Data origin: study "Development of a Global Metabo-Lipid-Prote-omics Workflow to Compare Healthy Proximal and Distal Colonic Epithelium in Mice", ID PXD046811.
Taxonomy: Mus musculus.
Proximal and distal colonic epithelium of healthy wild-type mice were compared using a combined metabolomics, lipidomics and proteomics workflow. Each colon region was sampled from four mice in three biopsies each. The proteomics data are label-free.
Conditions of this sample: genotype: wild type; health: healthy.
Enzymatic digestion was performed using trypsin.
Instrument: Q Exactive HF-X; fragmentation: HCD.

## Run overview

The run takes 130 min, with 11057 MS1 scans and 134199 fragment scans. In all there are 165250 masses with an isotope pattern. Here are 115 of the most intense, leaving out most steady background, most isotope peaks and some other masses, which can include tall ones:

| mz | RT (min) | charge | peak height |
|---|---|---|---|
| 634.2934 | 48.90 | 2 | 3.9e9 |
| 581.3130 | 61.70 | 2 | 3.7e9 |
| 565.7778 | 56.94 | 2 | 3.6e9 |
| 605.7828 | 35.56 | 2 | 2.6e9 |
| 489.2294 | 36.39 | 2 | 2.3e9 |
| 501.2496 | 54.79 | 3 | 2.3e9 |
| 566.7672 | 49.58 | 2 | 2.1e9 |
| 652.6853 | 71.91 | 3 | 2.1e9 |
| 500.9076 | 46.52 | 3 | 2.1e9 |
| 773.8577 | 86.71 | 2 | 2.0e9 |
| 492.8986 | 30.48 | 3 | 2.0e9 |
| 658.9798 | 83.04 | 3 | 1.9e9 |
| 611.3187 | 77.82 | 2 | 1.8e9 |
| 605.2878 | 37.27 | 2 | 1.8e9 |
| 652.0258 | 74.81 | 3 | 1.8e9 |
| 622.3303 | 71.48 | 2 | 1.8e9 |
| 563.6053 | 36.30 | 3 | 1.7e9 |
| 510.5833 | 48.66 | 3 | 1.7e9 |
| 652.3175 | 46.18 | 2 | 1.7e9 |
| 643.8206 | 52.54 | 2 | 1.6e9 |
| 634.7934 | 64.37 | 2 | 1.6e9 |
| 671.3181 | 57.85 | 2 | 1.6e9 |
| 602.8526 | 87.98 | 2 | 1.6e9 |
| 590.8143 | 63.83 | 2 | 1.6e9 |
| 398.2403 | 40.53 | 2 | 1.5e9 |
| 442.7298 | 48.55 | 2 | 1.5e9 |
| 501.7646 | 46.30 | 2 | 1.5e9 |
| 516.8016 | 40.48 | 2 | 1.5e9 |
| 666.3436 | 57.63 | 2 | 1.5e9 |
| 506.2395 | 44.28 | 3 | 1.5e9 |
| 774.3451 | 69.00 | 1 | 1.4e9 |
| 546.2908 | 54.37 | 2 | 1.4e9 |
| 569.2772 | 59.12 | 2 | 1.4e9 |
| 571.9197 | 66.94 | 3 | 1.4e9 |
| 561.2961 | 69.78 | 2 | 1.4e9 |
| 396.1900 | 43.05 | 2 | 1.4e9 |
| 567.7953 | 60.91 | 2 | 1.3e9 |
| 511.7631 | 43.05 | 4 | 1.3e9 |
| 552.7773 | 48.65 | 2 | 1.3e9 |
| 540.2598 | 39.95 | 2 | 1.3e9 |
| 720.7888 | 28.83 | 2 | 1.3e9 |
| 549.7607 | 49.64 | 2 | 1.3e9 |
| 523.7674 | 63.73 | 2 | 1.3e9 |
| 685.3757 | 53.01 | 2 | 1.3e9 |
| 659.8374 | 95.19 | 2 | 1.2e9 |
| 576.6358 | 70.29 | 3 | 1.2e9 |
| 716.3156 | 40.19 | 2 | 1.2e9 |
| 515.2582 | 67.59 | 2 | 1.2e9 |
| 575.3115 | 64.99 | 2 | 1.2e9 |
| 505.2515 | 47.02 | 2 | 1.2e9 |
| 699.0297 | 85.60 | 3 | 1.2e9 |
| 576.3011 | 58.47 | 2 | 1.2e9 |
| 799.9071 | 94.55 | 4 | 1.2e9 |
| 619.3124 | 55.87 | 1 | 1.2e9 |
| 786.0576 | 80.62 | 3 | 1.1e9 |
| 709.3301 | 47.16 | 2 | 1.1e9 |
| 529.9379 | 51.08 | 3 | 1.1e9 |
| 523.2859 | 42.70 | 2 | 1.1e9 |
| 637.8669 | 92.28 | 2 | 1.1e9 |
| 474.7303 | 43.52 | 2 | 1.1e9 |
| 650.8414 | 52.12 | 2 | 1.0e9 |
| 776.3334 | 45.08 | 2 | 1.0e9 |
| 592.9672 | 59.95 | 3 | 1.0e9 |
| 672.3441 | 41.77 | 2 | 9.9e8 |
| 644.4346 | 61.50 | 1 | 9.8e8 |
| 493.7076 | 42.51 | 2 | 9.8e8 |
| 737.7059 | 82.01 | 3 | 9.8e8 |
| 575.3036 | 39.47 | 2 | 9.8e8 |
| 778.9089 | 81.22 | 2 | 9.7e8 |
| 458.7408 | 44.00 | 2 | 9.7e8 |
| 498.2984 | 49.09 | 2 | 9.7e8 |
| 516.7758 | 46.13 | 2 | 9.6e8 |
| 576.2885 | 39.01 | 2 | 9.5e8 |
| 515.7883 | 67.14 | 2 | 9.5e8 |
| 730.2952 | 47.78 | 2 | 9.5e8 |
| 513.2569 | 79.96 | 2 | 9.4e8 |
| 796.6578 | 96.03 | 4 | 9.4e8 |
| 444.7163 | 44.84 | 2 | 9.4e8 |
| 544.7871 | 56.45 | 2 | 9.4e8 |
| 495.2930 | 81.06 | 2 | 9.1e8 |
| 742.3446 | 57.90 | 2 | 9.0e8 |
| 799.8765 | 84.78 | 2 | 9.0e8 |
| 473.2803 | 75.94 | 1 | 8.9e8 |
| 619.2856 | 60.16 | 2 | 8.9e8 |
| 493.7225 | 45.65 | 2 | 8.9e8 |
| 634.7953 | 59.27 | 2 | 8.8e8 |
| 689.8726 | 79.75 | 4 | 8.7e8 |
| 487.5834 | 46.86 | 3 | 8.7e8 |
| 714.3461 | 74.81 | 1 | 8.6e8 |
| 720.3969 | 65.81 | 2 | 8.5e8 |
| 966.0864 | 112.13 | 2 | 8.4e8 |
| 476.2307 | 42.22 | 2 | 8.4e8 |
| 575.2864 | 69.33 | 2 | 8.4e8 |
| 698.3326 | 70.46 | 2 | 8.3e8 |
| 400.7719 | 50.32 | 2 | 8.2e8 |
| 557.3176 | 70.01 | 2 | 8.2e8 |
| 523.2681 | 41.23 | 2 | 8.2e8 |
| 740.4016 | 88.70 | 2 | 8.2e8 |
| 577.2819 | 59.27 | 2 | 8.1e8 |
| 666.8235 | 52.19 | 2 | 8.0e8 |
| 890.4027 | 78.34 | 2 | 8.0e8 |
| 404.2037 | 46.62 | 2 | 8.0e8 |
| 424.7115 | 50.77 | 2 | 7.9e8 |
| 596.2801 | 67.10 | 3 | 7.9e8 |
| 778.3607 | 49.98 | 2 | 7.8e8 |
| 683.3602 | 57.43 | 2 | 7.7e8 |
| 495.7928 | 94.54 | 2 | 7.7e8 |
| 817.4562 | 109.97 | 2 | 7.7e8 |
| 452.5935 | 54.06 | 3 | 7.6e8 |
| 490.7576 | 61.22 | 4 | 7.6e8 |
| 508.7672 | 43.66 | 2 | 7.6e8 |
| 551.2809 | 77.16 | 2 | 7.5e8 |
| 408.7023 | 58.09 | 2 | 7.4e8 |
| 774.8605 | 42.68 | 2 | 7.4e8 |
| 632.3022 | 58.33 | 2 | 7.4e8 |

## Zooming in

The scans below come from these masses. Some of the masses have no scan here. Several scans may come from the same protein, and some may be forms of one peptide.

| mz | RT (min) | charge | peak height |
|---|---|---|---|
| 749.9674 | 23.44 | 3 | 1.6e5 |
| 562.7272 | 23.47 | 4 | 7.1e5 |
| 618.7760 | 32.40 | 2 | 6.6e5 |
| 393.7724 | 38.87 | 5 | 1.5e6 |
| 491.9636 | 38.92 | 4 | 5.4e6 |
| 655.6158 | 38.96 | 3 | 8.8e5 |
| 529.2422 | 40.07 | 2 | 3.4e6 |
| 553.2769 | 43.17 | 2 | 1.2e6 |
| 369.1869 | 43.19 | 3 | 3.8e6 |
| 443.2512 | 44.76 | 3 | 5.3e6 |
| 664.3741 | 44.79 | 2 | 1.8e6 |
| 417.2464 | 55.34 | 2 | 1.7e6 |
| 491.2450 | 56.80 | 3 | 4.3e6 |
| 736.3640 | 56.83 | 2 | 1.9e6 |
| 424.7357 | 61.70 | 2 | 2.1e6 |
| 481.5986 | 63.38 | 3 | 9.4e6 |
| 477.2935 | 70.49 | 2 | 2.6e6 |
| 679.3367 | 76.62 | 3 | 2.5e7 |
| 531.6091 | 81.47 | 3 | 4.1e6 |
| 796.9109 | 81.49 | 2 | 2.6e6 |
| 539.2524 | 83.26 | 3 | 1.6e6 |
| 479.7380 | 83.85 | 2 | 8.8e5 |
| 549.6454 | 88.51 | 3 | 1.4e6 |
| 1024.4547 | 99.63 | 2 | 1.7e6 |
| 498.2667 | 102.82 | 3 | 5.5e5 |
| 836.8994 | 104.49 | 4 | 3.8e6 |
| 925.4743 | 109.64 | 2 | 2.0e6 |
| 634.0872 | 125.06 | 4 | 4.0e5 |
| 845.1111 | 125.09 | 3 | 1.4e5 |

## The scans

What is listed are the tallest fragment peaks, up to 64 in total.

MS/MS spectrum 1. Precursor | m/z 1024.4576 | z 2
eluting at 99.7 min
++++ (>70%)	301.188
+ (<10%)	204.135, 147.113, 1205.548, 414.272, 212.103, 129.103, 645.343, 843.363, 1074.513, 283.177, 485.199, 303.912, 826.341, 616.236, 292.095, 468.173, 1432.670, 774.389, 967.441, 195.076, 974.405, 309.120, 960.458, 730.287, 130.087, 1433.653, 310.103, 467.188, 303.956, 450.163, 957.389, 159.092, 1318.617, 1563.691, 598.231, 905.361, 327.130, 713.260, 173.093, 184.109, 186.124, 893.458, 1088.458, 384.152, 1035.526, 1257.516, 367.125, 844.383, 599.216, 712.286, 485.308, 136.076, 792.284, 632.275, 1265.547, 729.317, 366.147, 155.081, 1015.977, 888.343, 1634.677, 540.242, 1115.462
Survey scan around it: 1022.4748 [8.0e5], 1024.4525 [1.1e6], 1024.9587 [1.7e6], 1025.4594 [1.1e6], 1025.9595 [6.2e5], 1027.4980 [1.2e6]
Proposed peptide: NPDGTMNLMNWEC(cam)AIPGK (confidence 99%)
Source protein: SUMO-conjugating enzyme UBC9 (Ube2i, P63280)
Labelled peaks: 147.113 -> y1; 204.135 -> y2; 301.188 -> y3; 414.272 -> y4; 485.308 -> y5; 645.343 -> y6; 774.389 -> y7; 960.458 -> y8; 1074.513 -> y9; 1205.548 -> y10; 1318.617 -> y11; 1432.670 -> y12; 1563.691 -> y13; 967.441 -> y17^2+; 212.103 -> b2; 327.130 -> b3; 384.152 -> b4; 485.199 -> b5; 616.236 -> b6; 730.287 -> b7; 843.363 -> b8; 974.405 -> b9; 1088.458 -> b10; 129.103 -> y1-H2O; 130.087 -> y1-NH3; 186.124 -> y2-H2O; 283.177 -> y3-H2O; 195.076 -> b2-NH3; 309.120 -> b3-H2O; 310.103 -> b3-NH3; 366.147 -> b4-H2O; 367.125 -> b4-NH3; 467.188 -> b5-H2O; 468.173 -> b5-NH3; 598.231 -> b6-H2O; 599.216 -> b6-NH3; 712.286 -> b7-H2O; 713.260 -> b7-NH3; 826.341 -> b8-NH3; 957.389 -> b9-NH3; 1257.516 -> b11-NH3; 184.109 -> a2; 155.081 -> internal PG; 159.092 -> immonium W

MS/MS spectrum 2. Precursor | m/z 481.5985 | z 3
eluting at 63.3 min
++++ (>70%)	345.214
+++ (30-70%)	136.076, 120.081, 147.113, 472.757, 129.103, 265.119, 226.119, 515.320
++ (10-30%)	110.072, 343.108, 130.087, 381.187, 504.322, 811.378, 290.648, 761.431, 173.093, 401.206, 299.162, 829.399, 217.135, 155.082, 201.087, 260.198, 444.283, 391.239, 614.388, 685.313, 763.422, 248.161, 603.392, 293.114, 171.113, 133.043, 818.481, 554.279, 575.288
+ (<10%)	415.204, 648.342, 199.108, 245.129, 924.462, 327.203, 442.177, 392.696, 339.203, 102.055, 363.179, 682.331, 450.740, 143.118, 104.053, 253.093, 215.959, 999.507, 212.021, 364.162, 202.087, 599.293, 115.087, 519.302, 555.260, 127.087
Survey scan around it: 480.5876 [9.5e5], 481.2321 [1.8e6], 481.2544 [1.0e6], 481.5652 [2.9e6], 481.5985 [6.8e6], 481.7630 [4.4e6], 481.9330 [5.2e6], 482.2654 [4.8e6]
Proposed peptide: KDHPFGFVAVPTK (confidence 99%)
Source protein: SUMO-conjugating enzyme UBC9 (Ube2i, P63280)
Labelled peaks: 147.113 -> y1; 248.161 -> y2; 345.214 -> y3; 444.283 -> y4; 515.320 -> y5; 614.388 -> y6; 818.481 -> y8; 381.187 -> b3; 682.331 -> b6; 829.399 -> b7; 415.204 -> b7^2+; 999.507 -> b9; 129.103 -> y1-H2O; 130.087 -> y1-NH3; 327.203 -> y3-H2O; 226.119 -> b2-H2O; 363.179 -> b3-H2O; 364.162 -> b3-NH3; 143.118 -> internal VA-CO; 171.113 -> internal VA; 199.108 -> internal PT; 217.135 -> internal PF-CO; 245.129 -> internal PF; 253.093 -> internal DH; 110.072 -> immonium H; 120.081 -> immonium F

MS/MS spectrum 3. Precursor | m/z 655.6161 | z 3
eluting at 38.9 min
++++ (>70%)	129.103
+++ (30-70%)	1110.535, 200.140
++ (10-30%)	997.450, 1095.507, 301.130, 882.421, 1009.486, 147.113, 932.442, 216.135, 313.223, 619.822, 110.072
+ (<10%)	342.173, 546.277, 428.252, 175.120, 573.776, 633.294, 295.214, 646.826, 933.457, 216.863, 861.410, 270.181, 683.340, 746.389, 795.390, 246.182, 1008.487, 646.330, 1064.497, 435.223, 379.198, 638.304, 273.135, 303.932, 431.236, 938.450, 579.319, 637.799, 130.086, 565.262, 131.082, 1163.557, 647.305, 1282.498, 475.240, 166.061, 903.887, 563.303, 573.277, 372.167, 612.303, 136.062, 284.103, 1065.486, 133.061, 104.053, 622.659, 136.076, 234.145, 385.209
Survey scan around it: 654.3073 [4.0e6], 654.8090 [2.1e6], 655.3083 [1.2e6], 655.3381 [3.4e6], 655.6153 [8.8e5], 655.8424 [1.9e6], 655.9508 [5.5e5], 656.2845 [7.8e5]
Proposed peptide: SAC(cam)DFREDDSVHAYHR (confidence 90%)
Source protein: Endonuclease G, mitochondrial (Endog, O08600)
Labelled peaks: 175.120 -> y1; 475.240 -> y3; 546.277 -> y4; 683.340 -> y5; 342.173 -> y5^2+; 435.223 -> y7^2+; 903.887 -> y14^2+; 1282.498 -> b11; 131.082 -> a2; 110.072 -> immonium H; 136.076 -> immonium Y
Probable co-eluting peptide: AKLDSSETTMVK (2+, m/z 655.34): 147.113 -> y1; 200.140 -> b2; 246.182 -> y2; 313.223 -> b3; 428.252 -> b4; 579.319 -> y5; 795.390 -> y7; 882.421 -> y8; 933.457 -> b9; 997.450 -> y9; 1064.497 -> b10; 1110.535 -> y10; 1163.557 -> b11

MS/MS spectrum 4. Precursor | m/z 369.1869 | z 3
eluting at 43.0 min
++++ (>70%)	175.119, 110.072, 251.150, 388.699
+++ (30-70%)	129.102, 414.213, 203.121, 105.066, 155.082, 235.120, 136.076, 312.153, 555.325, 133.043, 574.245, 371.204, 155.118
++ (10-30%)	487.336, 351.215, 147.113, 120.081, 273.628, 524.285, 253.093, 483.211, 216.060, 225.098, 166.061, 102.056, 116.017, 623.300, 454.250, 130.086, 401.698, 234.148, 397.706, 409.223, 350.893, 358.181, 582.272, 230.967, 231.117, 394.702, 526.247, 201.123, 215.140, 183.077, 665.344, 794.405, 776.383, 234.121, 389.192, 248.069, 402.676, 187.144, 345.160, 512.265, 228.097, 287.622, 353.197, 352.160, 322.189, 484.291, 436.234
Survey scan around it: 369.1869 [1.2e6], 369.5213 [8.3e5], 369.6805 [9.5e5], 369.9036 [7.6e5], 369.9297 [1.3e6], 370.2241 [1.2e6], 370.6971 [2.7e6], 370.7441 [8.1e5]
Proposed peptide: VMVHDPHSLA (confidence 90%)
Source protein: H-2 class I histocompatibility antigen, K-B alpha chain (H2-K1, P01901)
Labelled peaks: 524.285 -> y5; 231.117 -> b2; 582.272 -> b5; 409.223 -> y4-H2O; 203.121 -> a2; 110.072 -> immonium H

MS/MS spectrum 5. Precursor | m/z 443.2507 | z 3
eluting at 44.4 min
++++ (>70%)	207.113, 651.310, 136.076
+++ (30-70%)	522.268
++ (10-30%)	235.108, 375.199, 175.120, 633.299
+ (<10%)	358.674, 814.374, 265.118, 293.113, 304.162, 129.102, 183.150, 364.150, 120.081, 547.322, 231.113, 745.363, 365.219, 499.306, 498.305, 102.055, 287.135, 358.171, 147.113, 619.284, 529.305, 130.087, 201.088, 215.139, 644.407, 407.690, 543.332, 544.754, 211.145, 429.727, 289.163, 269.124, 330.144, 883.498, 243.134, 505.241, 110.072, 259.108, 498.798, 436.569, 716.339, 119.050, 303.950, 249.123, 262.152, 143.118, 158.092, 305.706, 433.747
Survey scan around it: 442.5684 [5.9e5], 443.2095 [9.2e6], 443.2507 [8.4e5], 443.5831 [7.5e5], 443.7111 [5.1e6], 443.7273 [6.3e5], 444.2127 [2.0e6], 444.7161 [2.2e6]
Proposed peptide: AYPLADAHLTKK (confidence 90%)
Source protein: NHP2-like protein 1 (Snu13, Q9D0T1)
Labelled peaks: 147.113 -> y1; 883.498 -> y8; 498.798 -> y9^2+; 547.322 -> y10^2+; 365.219 -> y10^3+; 235.108 -> b2; 129.102 -> y1-H2O; 130.087 -> y1-NH3; 207.113 -> a2; 304.162 -> a3; 183.150 -> internal PL-CO; 211.145 -> internal PL; 215.139 -> internal LT; 110.072 -> immonium H; 136.076 -> immonium Y

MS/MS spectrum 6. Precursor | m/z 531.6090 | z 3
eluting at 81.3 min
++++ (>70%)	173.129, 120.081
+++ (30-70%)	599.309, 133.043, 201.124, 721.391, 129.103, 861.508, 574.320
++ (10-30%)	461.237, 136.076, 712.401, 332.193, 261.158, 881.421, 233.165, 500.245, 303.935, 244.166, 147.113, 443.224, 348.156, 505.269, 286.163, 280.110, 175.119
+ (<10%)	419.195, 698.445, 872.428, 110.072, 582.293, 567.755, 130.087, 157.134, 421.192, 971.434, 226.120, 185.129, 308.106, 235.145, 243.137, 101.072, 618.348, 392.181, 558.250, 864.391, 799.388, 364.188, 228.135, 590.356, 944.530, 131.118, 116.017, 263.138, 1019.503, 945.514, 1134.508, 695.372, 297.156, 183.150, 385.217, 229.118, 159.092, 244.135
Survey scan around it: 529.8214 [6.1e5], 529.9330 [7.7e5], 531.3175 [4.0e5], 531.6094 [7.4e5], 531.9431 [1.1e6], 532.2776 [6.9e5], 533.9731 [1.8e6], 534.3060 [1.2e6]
Proposed peptide: KQQDVLC(cam)FLEANK (confidence 99%)
Source protein: Adapter Sh3bgrl (Sh3bgrl, Q9JJU8)
Labelled peaks: 147.113 -> y1; 261.158 -> y2; 332.193 -> y3; 461.237 -> y4; 574.320 -> y5; 721.391 -> y6; 881.421 -> y7; 385.217 -> b3; 500.245 -> b4; 599.309 -> b5; 712.401 -> b6; 872.428 -> b7; 1019.503 -> b8; 129.103 -> y1-H2O; 130.087 -> y1-NH3; 443.224 -> y4-H2O; 864.391 -> y7-NH3; 582.293 -> b5-NH3; 695.372 -> b6-NH3; 280.110 -> internal C(cam)F-CO; 308.106 -> internal C(cam)F; 421.192 -> internal LC(cam)F; 101.072 -> immonium Q; 120.081 -> immonium F; 133.043 -> immonium C(cam)
Probable co-eluting peptide: FLSLYGDQLDMHR (3+, m/z 532.26): 175.119 -> y1; 558.250 -> y4; 799.388 -> y6; 971.434 -> y8; 1134.508 -> y9

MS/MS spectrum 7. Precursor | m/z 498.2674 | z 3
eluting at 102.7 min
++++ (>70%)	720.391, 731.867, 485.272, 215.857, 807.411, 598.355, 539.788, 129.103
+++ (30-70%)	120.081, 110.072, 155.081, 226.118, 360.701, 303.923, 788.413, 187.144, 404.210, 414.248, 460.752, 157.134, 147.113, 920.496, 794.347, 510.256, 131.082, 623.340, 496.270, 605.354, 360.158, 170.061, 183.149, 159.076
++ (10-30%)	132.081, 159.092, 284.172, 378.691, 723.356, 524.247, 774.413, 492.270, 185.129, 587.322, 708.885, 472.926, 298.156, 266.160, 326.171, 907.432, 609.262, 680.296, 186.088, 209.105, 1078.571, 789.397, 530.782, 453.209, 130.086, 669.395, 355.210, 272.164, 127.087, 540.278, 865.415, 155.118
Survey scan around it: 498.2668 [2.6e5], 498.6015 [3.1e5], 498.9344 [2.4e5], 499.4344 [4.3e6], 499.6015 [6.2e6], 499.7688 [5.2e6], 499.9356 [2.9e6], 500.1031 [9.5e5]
Proposed peptide: WKVPFDPLDTFK (confidence 90%)
Source protein: Serine protease inhibitor A3N (Serpina3n, Q91WP6)
Labelled peaks: 147.113 -> y1; 510.256 -> y4; 623.340 -> y5; 720.391 -> y6; 360.701 -> y6^2+; 540.278 -> y9^2+; 414.248 -> b3; 492.270 -> b8^2+; 129.103 -> y1-H2O; 130.086 -> y1-NH3; 298.156 -> b2-NH3; 378.691 -> b6-NH3^2+; 326.171 -> internal DPL; 360.158 -> internal PFD; 120.081 -> immonium F; 159.092 -> immonium W

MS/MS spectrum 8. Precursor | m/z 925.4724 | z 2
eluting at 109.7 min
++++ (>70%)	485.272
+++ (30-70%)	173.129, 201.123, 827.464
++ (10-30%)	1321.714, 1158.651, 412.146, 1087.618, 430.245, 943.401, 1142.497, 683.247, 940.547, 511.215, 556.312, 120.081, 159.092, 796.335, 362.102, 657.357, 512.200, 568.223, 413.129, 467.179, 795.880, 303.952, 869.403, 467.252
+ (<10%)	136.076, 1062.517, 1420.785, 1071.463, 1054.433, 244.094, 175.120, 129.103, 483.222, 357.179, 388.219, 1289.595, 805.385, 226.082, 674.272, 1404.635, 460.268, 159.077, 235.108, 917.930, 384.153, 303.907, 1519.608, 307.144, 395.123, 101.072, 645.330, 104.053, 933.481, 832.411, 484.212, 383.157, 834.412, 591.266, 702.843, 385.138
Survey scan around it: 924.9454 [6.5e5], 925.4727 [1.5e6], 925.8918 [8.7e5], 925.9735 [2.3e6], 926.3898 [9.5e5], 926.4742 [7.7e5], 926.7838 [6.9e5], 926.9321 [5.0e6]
Proposed peptide: ENN(deam)AVYAFLGLTAPPGSK (confidence 95%)
Source protein: Adapter Sh3bgrl (Sh3bgrl, Q9JJU8)
Labelled peaks: 388.219 -> y4; 485.272 -> y5; 556.312 -> y6; 657.357 -> y7; 827.464 -> y9; 940.547 -> y10; 1087.618 -> y11; 1158.651 -> y12; 1321.714 -> y13; 1420.785 -> y14; 244.094 -> b2; 129.103 -> y1-H2O; 226.082 -> b2-H2O; 412.146 -> b4-H2O; 413.129 -> b4-NH3; 511.215 -> b5-H2O; 512.200 -> b5-NH3; 674.272 -> b6-H2O; 235.108 -> internal YA; 120.081 -> immonium F; 136.076 -> immonium Y

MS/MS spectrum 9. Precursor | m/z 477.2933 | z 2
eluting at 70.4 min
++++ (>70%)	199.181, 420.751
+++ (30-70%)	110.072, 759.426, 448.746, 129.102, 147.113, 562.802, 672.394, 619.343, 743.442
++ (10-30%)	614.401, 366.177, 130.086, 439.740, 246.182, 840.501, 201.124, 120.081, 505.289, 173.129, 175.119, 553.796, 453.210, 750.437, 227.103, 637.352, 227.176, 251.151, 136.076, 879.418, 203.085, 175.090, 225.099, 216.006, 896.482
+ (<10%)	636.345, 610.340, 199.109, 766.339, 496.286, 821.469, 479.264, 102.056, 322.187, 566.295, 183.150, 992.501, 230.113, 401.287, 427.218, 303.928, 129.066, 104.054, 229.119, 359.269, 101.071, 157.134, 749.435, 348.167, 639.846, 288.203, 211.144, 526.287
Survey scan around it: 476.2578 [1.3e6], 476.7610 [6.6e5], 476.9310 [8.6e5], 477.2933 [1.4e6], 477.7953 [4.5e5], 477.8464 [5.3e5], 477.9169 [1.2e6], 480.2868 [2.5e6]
Proposed peptide: LPENVLLR (confidence 99%)
Source protein: Geranylgeranyl transferase type-2 subunit alpha (Rabggta, Q9JHK4)
Labelled peaks: 175.119 -> y1; 288.203 -> y2; 401.287 -> y3; 614.401 -> y5; 743.442 -> y6; 840.501 -> y7; 420.751 -> y7^2+; 211.144 -> b2; 183.150 -> a2; 102.056 -> immonium E

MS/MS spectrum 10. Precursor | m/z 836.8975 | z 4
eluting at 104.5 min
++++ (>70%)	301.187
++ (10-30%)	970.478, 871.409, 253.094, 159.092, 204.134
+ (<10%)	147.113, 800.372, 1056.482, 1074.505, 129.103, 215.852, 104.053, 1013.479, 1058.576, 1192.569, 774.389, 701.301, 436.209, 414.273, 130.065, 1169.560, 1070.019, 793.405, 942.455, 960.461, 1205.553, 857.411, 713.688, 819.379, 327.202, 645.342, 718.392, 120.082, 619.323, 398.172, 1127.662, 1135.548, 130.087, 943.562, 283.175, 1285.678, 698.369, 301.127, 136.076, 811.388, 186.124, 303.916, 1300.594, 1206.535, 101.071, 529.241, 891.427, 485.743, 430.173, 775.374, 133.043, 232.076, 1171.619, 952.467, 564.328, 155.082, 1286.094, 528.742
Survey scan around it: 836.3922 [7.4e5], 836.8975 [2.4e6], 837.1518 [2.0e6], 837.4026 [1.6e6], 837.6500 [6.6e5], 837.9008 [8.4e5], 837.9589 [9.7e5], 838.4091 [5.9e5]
Proposed peptide: DHPFGFVAVPTKNPDGTMNLMNWEC(cam)AIPGK via the M+1 peak (confidence 85%)
Source protein: SUMO-conjugating enzyme UBC9 (Ube2i, P63280)
Labelled peaks: 147.113 -> y1; 204.134 -> y2; 301.187 -> y3; 414.273 -> y4; 645.342 -> y6; 774.389 -> y7; 960.461 -> y8; 1074.505 -> y9; 1205.553 -> y10; 253.094 -> b2; 701.301 -> b6; 800.372 -> b7; 871.409 -> b8; 436.209 -> b8^2+; 970.478 -> b9; 485.743 -> b9^2+; 1013.479 -> b19^2+; 1070.019 -> b20^2+; 713.688 -> b20^3+; 1135.548 -> b21^2+; 1192.569 -> b22^2+; 857.411 -> b23^3+; 129.103 -> y1-H2O; 130.087 -> y1-NH3; 186.124 -> y2-H2O; 283.175 -> y3-H2O; 942.455 -> y8-H2O; 1056.482 -> y9-H2O; 529.241 -> y9-NH3^2+; 952.467 -> b9-H2O; 155.082 -> internal PG; 232.076 -> internal C(cam)A; 327.202 -> internal PTK; 430.173 -> internal NWE; 619.323 -> internal PFGFVA; 104.053 -> immonium M; 120.082 -> immonium F; 133.043 -> immonium C(cam); 159.092 -> immonium W

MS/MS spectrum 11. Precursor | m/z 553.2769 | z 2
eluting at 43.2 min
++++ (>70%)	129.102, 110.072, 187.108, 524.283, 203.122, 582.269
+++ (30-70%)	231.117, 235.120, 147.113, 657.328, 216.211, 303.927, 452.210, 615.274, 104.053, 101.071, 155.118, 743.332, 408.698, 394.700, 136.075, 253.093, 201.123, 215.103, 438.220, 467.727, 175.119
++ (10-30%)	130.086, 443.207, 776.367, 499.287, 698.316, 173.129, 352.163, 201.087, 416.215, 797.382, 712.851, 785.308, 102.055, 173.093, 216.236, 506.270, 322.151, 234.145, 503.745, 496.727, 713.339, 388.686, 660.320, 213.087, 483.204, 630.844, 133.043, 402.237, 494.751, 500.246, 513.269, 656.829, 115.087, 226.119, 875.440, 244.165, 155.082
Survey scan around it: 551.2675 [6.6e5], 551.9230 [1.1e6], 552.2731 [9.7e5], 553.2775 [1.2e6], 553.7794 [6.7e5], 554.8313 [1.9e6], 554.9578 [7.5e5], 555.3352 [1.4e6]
The same neutral mass as scan 4, in a different charge state and at about the same time. Recurring here: that scan's b2, b5 and y5.
Proposed peptide: VMVHDPHSLA (confidence 99%)
Source protein: H-2 class I histocompatibility antigen, K-B alpha chain (H2-K1, P01901)
Labelled peaks: 524.283 -> y5; 776.367 -> y7; 388.686 -> y7^2+; 875.440 -> y8; 438.220 -> y8^2+; 503.745 -> y9^2+; 231.117 -> b2; 582.269 -> b5; 408.698 -> b7^2+; 452.210 -> b8^2+; 506.270 -> y5-H2O; 443.207 -> b8-H2O^2+; 203.122 -> a2; 322.151 -> internal PHS; 352.163 -> internal VHD; 483.204 -> internal MVHD; 104.053 -> immonium M; 110.072 -> immonium H

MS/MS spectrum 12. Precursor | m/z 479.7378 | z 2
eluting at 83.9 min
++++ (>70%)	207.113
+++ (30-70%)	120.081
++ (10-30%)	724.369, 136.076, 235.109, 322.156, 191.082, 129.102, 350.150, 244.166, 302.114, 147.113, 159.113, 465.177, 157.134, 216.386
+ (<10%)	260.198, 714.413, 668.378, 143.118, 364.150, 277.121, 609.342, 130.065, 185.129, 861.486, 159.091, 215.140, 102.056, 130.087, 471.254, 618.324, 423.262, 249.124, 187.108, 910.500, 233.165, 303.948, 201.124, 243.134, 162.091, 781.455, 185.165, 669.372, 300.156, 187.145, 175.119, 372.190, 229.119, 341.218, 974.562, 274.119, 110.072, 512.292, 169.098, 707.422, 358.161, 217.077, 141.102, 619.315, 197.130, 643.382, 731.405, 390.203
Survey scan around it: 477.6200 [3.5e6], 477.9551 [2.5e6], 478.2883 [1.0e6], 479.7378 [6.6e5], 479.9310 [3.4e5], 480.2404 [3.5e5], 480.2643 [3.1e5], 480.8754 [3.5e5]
Proposed peptide: SFDWYLK (confidence 50%); alternatively SFDWYIK (confidence 50%)
Leucine and isoleucine cannot be told apart here.
Source protein: Integrin alpha-M (Itgam, P05555) (or a close relative)
Labelled peaks (first sequence): 147.113 -> y1; 260.198 -> y2; 423.262 -> y3; 609.342 -> y4; 724.369 -> y5; 235.109 -> b2; 129.102 -> y1-H2O; 130.087 -> y1-NH3; 207.113 -> a2; 274.119 -> internal DW-CO; 302.114 -> internal DW; 322.156 -> internal WY-CO; 350.150 -> internal WY; 465.177 -> internal DWY; 120.081 -> immonium F; 136.076 -> immonium Y; 159.091 -> immonium W

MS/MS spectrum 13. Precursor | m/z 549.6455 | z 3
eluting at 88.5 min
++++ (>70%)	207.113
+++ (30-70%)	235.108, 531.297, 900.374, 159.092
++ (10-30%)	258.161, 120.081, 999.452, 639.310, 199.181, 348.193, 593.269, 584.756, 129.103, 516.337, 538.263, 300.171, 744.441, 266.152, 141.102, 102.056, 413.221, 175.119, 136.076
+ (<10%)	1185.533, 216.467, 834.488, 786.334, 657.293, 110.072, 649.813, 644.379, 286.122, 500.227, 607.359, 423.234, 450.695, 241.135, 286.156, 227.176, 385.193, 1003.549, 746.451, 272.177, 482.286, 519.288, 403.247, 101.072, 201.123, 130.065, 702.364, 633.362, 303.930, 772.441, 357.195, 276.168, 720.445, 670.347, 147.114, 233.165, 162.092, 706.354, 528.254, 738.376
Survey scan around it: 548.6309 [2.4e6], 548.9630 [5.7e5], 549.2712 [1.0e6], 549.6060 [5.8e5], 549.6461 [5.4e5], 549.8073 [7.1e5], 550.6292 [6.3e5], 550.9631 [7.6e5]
Proposed peptide: LKVEYLEQLPGMVK (confidence 90%)
Source protein: Glutathione S-transferase Mu 4 (Gstm4, Q8R5I6)
Labelled peaks: 147.114 -> y1; 531.297 -> y5; 266.152 -> y5^2+; 644.379 -> y6; 772.441 -> y7; 633.362 -> b5; 746.451 -> b6; 1003.549 -> b8; 129.103 -> y1-H2O; 101.072 -> immonium Q; 102.056 -> immonium E; 136.076 -> immonium Y
Probable co-eluting peptide: SFLIWVNEEDHTR (3+, m/z 549.27): 175.119 -> y1; 235.108 -> b2; 276.168 -> y2; 348.193 -> b3; 528.254 -> y4; 657.293 -> y5; 999.452 -> y8; 1185.533 -> y9

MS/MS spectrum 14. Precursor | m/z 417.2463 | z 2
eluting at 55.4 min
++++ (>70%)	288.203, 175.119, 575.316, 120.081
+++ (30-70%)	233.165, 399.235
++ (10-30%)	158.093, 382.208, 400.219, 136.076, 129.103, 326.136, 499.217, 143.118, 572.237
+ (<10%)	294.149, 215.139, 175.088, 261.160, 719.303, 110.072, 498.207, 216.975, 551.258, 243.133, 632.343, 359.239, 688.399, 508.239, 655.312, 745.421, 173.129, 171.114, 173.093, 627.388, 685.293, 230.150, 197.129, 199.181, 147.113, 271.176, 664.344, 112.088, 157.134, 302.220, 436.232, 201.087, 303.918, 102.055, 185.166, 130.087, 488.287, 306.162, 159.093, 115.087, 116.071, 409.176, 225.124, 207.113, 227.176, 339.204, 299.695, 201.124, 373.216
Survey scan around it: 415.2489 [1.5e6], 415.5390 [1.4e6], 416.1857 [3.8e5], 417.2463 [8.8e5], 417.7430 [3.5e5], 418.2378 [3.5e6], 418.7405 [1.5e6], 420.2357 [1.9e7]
Proposed peptide: TKTASGIR (confidence 40%)
Source protein: Integrin alpha-M (Itgam, P05555), if the peptide is right
Labelled peaks: 175.119 -> y1; 288.203 -> y2; 230.150 -> b2; 158.093 -> y1-NH3; 271.176 -> y2-NH3; 112.088 -> immonium R-NH3

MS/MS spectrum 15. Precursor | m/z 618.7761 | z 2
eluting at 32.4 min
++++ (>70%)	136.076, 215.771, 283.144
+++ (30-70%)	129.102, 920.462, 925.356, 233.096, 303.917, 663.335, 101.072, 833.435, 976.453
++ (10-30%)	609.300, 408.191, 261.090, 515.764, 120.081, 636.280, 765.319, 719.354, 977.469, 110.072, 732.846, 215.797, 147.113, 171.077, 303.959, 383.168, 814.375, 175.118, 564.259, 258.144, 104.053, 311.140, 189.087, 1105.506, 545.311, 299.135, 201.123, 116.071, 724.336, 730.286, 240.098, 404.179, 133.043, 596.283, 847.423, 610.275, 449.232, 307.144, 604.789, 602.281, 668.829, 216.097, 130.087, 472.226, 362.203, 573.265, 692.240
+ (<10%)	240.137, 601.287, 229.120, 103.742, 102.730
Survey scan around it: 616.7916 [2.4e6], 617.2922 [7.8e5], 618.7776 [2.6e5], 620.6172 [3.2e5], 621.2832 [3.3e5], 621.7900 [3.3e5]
Proposed peptide: MEEQSDQLEK (confidence 90%)
Source protein: Huntingtin-interacting protein 1-related protein (Hip1r, Q9JKY5)
Labelled peaks: 147.113 -> y1; 719.354 -> y6; 847.423 -> y7; 976.453 -> y8; 1105.506 -> y9; 261.090 -> b2; 129.102 -> y1-H2O; 130.087 -> y1-NH3; 258.144 -> y2-H2O; 233.096 -> a2; 101.072 -> immonium Q; 104.053 -> immonium M

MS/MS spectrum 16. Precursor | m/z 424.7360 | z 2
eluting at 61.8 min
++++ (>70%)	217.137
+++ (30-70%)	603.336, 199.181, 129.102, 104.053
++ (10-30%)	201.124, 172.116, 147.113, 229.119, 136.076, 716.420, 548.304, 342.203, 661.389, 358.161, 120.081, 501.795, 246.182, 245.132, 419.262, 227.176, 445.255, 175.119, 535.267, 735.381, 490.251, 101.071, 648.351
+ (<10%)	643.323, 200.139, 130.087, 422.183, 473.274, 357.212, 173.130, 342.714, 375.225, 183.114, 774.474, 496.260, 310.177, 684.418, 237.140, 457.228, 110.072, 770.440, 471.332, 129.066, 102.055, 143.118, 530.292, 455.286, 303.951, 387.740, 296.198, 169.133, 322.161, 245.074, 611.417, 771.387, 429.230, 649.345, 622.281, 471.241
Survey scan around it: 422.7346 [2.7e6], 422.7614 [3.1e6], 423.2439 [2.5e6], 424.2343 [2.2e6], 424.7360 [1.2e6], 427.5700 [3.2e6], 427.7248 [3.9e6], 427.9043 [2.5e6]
Proposed peptide: LSLLSC(cam)R (confidence 90%)
Source protein: Calpain-9 (Capn9, Q9D805)
Labelled peaks: 175.119 -> y1; 422.183 -> y3; 535.267 -> y4; 648.351 -> y5; 735.381 -> y6; 201.124 -> b2; 183.114 -> b2-H2O; 296.198 -> b3-H2O; 173.130 -> a2
Probable co-eluting peptide: MILDEVK (2+, m/z 424.23): 147.113 -> y1; 245.132 -> b2; 246.182 -> y2; 375.225 -> y3; 490.251 -> y4; 603.336 -> y5; 716.420 -> y6

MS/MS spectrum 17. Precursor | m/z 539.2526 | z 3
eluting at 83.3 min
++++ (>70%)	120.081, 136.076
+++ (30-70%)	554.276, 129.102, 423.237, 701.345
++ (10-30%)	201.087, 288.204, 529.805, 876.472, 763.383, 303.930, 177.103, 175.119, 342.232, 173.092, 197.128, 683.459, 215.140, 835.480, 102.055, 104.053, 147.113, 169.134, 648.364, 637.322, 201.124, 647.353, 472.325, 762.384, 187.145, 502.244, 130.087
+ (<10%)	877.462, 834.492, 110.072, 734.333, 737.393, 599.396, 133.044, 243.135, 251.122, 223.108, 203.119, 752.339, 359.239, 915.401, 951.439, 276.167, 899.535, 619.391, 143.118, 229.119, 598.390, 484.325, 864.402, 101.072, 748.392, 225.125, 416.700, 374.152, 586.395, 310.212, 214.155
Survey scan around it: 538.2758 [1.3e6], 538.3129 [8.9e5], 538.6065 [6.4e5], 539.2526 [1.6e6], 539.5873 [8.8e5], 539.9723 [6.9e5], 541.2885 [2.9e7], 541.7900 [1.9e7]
Proposed peptide: KNQMYSYFMFTR (confidence 99%)
Source protein: Complex I intermediate-associated protein 30, mitochondrial (Ndufaf1, Q9CWX2)
Labelled peaks: 175.119 -> y1; 276.167 -> y2; 423.237 -> y3; 554.276 -> y4; 701.345 -> y5; 864.402 -> y6; 951.439 -> y7; 502.244 -> b4; 752.339 -> b6; 915.401 -> b7; 177.103 -> b3-H2O^2+; 734.333 -> b6-H2O; 374.152 -> internal NQM; 101.072 -> immonium Q; 104.053 -> immonium M; 120.081 -> immonium F; 136.076 -> immonium Y

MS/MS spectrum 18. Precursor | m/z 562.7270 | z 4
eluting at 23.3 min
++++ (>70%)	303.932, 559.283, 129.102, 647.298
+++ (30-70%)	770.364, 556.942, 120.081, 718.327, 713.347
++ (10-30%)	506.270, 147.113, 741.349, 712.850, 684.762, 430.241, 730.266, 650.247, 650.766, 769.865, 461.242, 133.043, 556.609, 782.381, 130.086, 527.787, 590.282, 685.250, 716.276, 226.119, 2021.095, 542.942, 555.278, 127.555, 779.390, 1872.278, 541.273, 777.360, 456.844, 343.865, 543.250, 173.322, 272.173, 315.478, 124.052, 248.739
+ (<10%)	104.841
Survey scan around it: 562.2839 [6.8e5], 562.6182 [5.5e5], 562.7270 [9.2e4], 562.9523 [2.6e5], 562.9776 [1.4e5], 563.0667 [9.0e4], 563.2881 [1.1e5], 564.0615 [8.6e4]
Proposed peptide: GRSPSDC(cam)C(cam)HNQC(cam)AAGC(cam)TGPR (confidence 90%)
Source protein: Epidermal growth factor receptor (Egfr, Q01279)
Labelled peaks: 272.173 -> y2; 430.241 -> y4; 590.282 -> y5; 647.298 -> y6; 718.327 -> y7; 650.247 -> b11^2+; 730.266 -> b12^2+; 133.043 -> immonium C(cam)

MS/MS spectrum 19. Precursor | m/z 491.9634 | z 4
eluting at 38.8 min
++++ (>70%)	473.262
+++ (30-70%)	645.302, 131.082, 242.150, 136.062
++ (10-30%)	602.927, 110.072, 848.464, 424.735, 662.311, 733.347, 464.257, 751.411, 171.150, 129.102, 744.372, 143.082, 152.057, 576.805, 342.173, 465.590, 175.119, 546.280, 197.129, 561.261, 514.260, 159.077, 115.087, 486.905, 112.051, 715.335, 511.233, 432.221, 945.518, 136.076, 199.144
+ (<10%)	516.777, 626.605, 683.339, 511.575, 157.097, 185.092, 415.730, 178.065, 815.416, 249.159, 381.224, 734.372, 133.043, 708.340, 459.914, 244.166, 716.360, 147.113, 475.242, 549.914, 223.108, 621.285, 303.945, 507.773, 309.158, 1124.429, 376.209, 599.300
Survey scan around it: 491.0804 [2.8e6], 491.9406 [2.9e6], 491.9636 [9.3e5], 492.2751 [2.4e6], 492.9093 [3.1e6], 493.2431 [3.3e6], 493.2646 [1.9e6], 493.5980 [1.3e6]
The same neutral mass as scan 3, at another charge and at about the same time. Shared peaks include scan 3's y1, y3, y4, y5 and y5^2+.
Proposed peptide: SAC(cam)DFREDDSVHAYHR (confidence 90%)
Source protein: Endonuclease G, mitochondrial (Endog, O08600)
Labelled peaks: 175.119 -> y1; 475.242 -> y3; 546.280 -> y4; 683.339 -> y5; 342.173 -> y5^2+; 602.927 -> y14^3+; 626.605 -> y15^3+; 159.077 -> b2; 131.082 -> a2; 110.072 -> immonium H; 133.043 -> immonium C(cam); 136.076 -> immonium Y
Probable co-eluting peptide: AAVVTSPPPTTAPHK (3+, m/z 491.94): 143.082 -> b2; 147.113 -> y1; 242.150 -> b3; 381.224 -> y3; 751.411 -> y7; 848.464 -> y8; 945.518 -> y9

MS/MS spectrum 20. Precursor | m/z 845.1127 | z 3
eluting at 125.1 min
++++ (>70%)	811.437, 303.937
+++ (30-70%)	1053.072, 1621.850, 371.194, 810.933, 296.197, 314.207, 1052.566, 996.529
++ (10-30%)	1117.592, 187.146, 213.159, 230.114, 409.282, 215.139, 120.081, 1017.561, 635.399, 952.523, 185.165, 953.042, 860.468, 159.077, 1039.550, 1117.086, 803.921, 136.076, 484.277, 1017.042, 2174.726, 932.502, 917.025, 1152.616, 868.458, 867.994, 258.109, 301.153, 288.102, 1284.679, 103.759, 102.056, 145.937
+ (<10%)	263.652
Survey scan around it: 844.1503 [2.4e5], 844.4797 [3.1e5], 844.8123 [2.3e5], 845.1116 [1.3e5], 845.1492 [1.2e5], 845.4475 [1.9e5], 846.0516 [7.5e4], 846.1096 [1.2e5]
Proposed peptide: SAAAEAEAILQDAVSKLDDPLHLR (confidence 90%)
Source protein: Huntingtin-interacting protein 1-related protein (Hip1r, Q9JKY5)
Labelled peaks: 635.399 -> y5; 803.921 -> y14^2+; 860.468 -> y15^2+; 917.025 -> y16^2+; 952.523 -> y17^2+; 1017.042 -> y18^2+; 1052.566 -> y19^2+; 1117.086 -> y20^2+; 1152.616 -> y21^2+; 159.077 -> b2; 230.114 -> b3; 301.153 -> b4; 102.056 -> immonium E; 1053.072 -> y19^2+ 13C; 1117.592 -> y20^2+ 13C

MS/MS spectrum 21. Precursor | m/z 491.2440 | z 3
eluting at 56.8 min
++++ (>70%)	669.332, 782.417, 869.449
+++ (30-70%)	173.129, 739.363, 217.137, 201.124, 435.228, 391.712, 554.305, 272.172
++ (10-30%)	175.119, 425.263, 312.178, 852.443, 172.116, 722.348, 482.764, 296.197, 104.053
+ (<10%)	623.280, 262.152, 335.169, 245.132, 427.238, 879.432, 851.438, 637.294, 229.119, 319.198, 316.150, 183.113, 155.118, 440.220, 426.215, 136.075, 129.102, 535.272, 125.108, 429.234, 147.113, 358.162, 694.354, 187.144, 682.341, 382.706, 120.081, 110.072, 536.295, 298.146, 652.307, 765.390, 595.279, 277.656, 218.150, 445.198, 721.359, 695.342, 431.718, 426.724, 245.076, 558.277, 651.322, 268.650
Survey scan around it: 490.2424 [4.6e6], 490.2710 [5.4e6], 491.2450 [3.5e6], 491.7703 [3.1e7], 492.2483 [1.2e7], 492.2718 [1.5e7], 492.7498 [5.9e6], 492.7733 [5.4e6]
Proposed peptide: SRESYVLSYDPR (confidence 90%)
Source protein: Endonuclease G, mitochondrial (Endog, O08600)
Labelled peaks: 175.119 -> y1; 272.172 -> y2; 637.294 -> y5; 623.280 -> b5; 722.348 -> b6; 694.354 -> a6; 136.075 -> immonium Y
Probable co-eluting peptide: LSLDELHR (2+, m/z 491.77): 201.124 -> b2; 312.178 -> y2; 425.263 -> y3; 429.234 -> b4; 554.305 -> y4; 558.277 -> b5; 669.332 -> y5; 782.417 -> y6; 869.449 -> y7

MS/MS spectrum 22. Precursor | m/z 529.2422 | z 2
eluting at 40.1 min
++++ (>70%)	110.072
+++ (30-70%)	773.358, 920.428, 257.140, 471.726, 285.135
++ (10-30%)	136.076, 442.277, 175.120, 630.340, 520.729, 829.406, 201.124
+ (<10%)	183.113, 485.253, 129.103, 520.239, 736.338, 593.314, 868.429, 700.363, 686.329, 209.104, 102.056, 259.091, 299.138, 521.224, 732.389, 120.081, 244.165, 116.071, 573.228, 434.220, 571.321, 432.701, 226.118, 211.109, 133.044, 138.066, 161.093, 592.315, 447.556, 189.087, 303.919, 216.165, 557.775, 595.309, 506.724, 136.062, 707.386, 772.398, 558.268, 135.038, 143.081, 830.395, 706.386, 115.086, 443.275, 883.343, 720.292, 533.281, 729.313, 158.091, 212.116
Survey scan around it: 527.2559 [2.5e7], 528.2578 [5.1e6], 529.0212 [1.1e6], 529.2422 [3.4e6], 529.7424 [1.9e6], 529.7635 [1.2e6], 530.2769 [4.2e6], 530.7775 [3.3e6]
Proposed peptide: HFSAYNYR (confidence 90%)
Source protein: LYR motif-containing protein 4 (Lyrm4, Q8K215)
Labelled peaks: 175.120 -> y1; 686.329 -> y5; 773.358 -> y6; 920.428 -> y7; 285.135 -> b2; 158.091 -> y1-NH3; 257.140 -> a2; 520.239 -> parent-H2O^2+; 520.729 -> parent-NH3^2+; 110.072 -> immonium H; 120.081 -> immonium F; 136.076 -> immonium Y
Probable co-eluting peptide: EVEEEPGLR (2+, m/z 529.26): 442.277 -> y4; 571.321 -> y5; 700.363 -> y6; 829.406 -> y7

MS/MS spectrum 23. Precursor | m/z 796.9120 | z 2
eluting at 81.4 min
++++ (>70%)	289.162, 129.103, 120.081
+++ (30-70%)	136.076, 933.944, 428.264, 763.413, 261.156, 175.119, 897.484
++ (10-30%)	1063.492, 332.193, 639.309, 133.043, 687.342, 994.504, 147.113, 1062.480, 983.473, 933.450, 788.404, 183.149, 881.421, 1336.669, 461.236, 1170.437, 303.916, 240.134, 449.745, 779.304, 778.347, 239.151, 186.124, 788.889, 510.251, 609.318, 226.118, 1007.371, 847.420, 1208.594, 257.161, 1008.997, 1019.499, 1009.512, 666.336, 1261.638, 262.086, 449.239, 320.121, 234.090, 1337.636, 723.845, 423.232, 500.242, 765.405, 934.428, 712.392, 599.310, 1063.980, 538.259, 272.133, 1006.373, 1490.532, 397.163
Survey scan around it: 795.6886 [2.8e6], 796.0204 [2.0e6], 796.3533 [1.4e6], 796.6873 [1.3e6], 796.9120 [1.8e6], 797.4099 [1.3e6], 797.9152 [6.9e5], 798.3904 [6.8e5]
Same neutral mass as scan 6, at another charge and at about the same time. The peaks in common include scan 6's b5, b6, b8, y1, y2, y3, y4 and y7.
Proposed peptide: KQQDVLC(cam)FLEANK (confidence 99%)
Source protein: Adapter Sh3bgrl (Sh3bgrl, Q9JJU8)
Labelled peaks: 147.113 -> y1; 261.156 -> y2; 332.193 -> y3; 461.236 -> y4; 881.421 -> y7; 994.504 -> y8; 1208.594 -> y10; 1336.669 -> y11; 257.161 -> b2; 500.242 -> b4; 599.310 -> b5; 712.392 -> b6; 1019.499 -> b8; 510.251 -> b8^2+; 1261.638 -> b10; 723.845 -> b12^2+; 129.103 -> y1-H2O; 239.151 -> b2-H2O; 240.134 -> b2-NH3; 788.404 -> parent-NH3^2+; 120.081 -> immonium F; 133.043 -> immonium C(cam)

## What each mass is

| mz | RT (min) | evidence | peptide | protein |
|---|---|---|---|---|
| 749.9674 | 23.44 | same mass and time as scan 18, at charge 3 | GRSPSDC(cam)C(cam)HNQC(cam)AAGC(cam)TGPR | Egfr |
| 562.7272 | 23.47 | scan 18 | GRSPSDC(cam)C(cam)HNQC(cam)AAGC(cam)TGPR | Egfr |
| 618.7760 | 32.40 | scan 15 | MEEQSDQLEK | Hip1r |
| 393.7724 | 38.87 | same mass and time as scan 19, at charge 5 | SAC(cam)DFREDDSVHAYHR | Endog |
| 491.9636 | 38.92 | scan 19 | SAC(cam)DFREDDSVHAYHR | Endog |
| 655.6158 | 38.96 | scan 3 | SAC(cam)DFREDDSVHAYHR | Endog |
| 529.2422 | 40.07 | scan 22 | HFSAYNYR | Lyrm4 |
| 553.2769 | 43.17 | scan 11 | VMVHDPHSLA | H2-K1 |
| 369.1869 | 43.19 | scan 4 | VMVHDPHSLA | H2-K1 |
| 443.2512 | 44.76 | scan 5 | AYPLADAHLTKK | Snu13 |
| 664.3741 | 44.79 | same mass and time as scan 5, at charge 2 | AYPLADAHLTKK | Snu13 |
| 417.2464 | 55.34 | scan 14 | TKTASGIR (only a guess) | Itgam, if the peptide is right |
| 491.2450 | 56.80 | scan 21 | SRESYVLSYDPR | Endog |
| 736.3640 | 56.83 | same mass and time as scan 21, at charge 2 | SRESYVLSYDPR | Endog |
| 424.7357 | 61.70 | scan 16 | LSLLSC(cam)R | Capn9 |
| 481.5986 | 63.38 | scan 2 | KDHPFGFVAVPTK | Ube2i |
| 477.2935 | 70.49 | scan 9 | LPENVLLR | Rabggta |
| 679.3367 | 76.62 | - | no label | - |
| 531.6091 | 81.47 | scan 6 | KQQDVLC(cam)FLEANK | Sh3bgrl |
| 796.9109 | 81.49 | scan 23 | KQQDVLC(cam)FLEANK | Sh3bgrl |
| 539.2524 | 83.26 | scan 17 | KNQMYSYFMFTR | Ndufaf1 |
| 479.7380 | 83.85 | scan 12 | SFDWYLK (I or L uncertain) | Itgam (or a close relative) |
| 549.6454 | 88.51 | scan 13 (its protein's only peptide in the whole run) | LKVEYLEQLPGMVK | Gstm4 (rests on one peptide) |
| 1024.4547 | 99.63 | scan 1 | NPDGTMNLMNWEC(cam)AIPGK | Ube2i |
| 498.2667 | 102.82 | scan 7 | WKVPFDPLDTFK | Serpina3n |
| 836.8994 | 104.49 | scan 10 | DHPFGFVAVPTKNPDGTMNLMNWEC(cam)AIPGK via the M+1 peak | Ube2i |
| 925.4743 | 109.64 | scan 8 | ENN(deam)AVYAFLGLTAPPGSK | Sh3bgrl |
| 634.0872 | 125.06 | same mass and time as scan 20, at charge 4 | SAAAEAEAILQDAVSKLDDPLHLR | Hip1r |
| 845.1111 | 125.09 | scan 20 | SAAAEAEAILQDAVSKLDDPLHLR | Hip1r |

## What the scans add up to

- Scans 1, 2 and 10: 3 peptides of SUMO-conjugating enzyme UBC9 (Ube2i, P63280). These scans cover residues 18-48 of its 158 residues.
- Scans 3, 19 and 21: 2 peptides of Endonuclease G, mitochondrial (Endog, O08600). These scans cover residues 74-85 and 108-123 of its 294 residues.
- Scans 6, 8 and 23: 2 peptides of Adapter Sh3bgrl (Sh3bgrl, Q9JJU8). These scans cover residues 19-31 and 87-104 of its 114 residues.
- Scans 15 and 20: 2 peptides of Huntingtin-interacting protein 1-related protein (Hip1r, Q9JKY5). These scans cover residues 507-516 and 626-649 of its 1068 residues.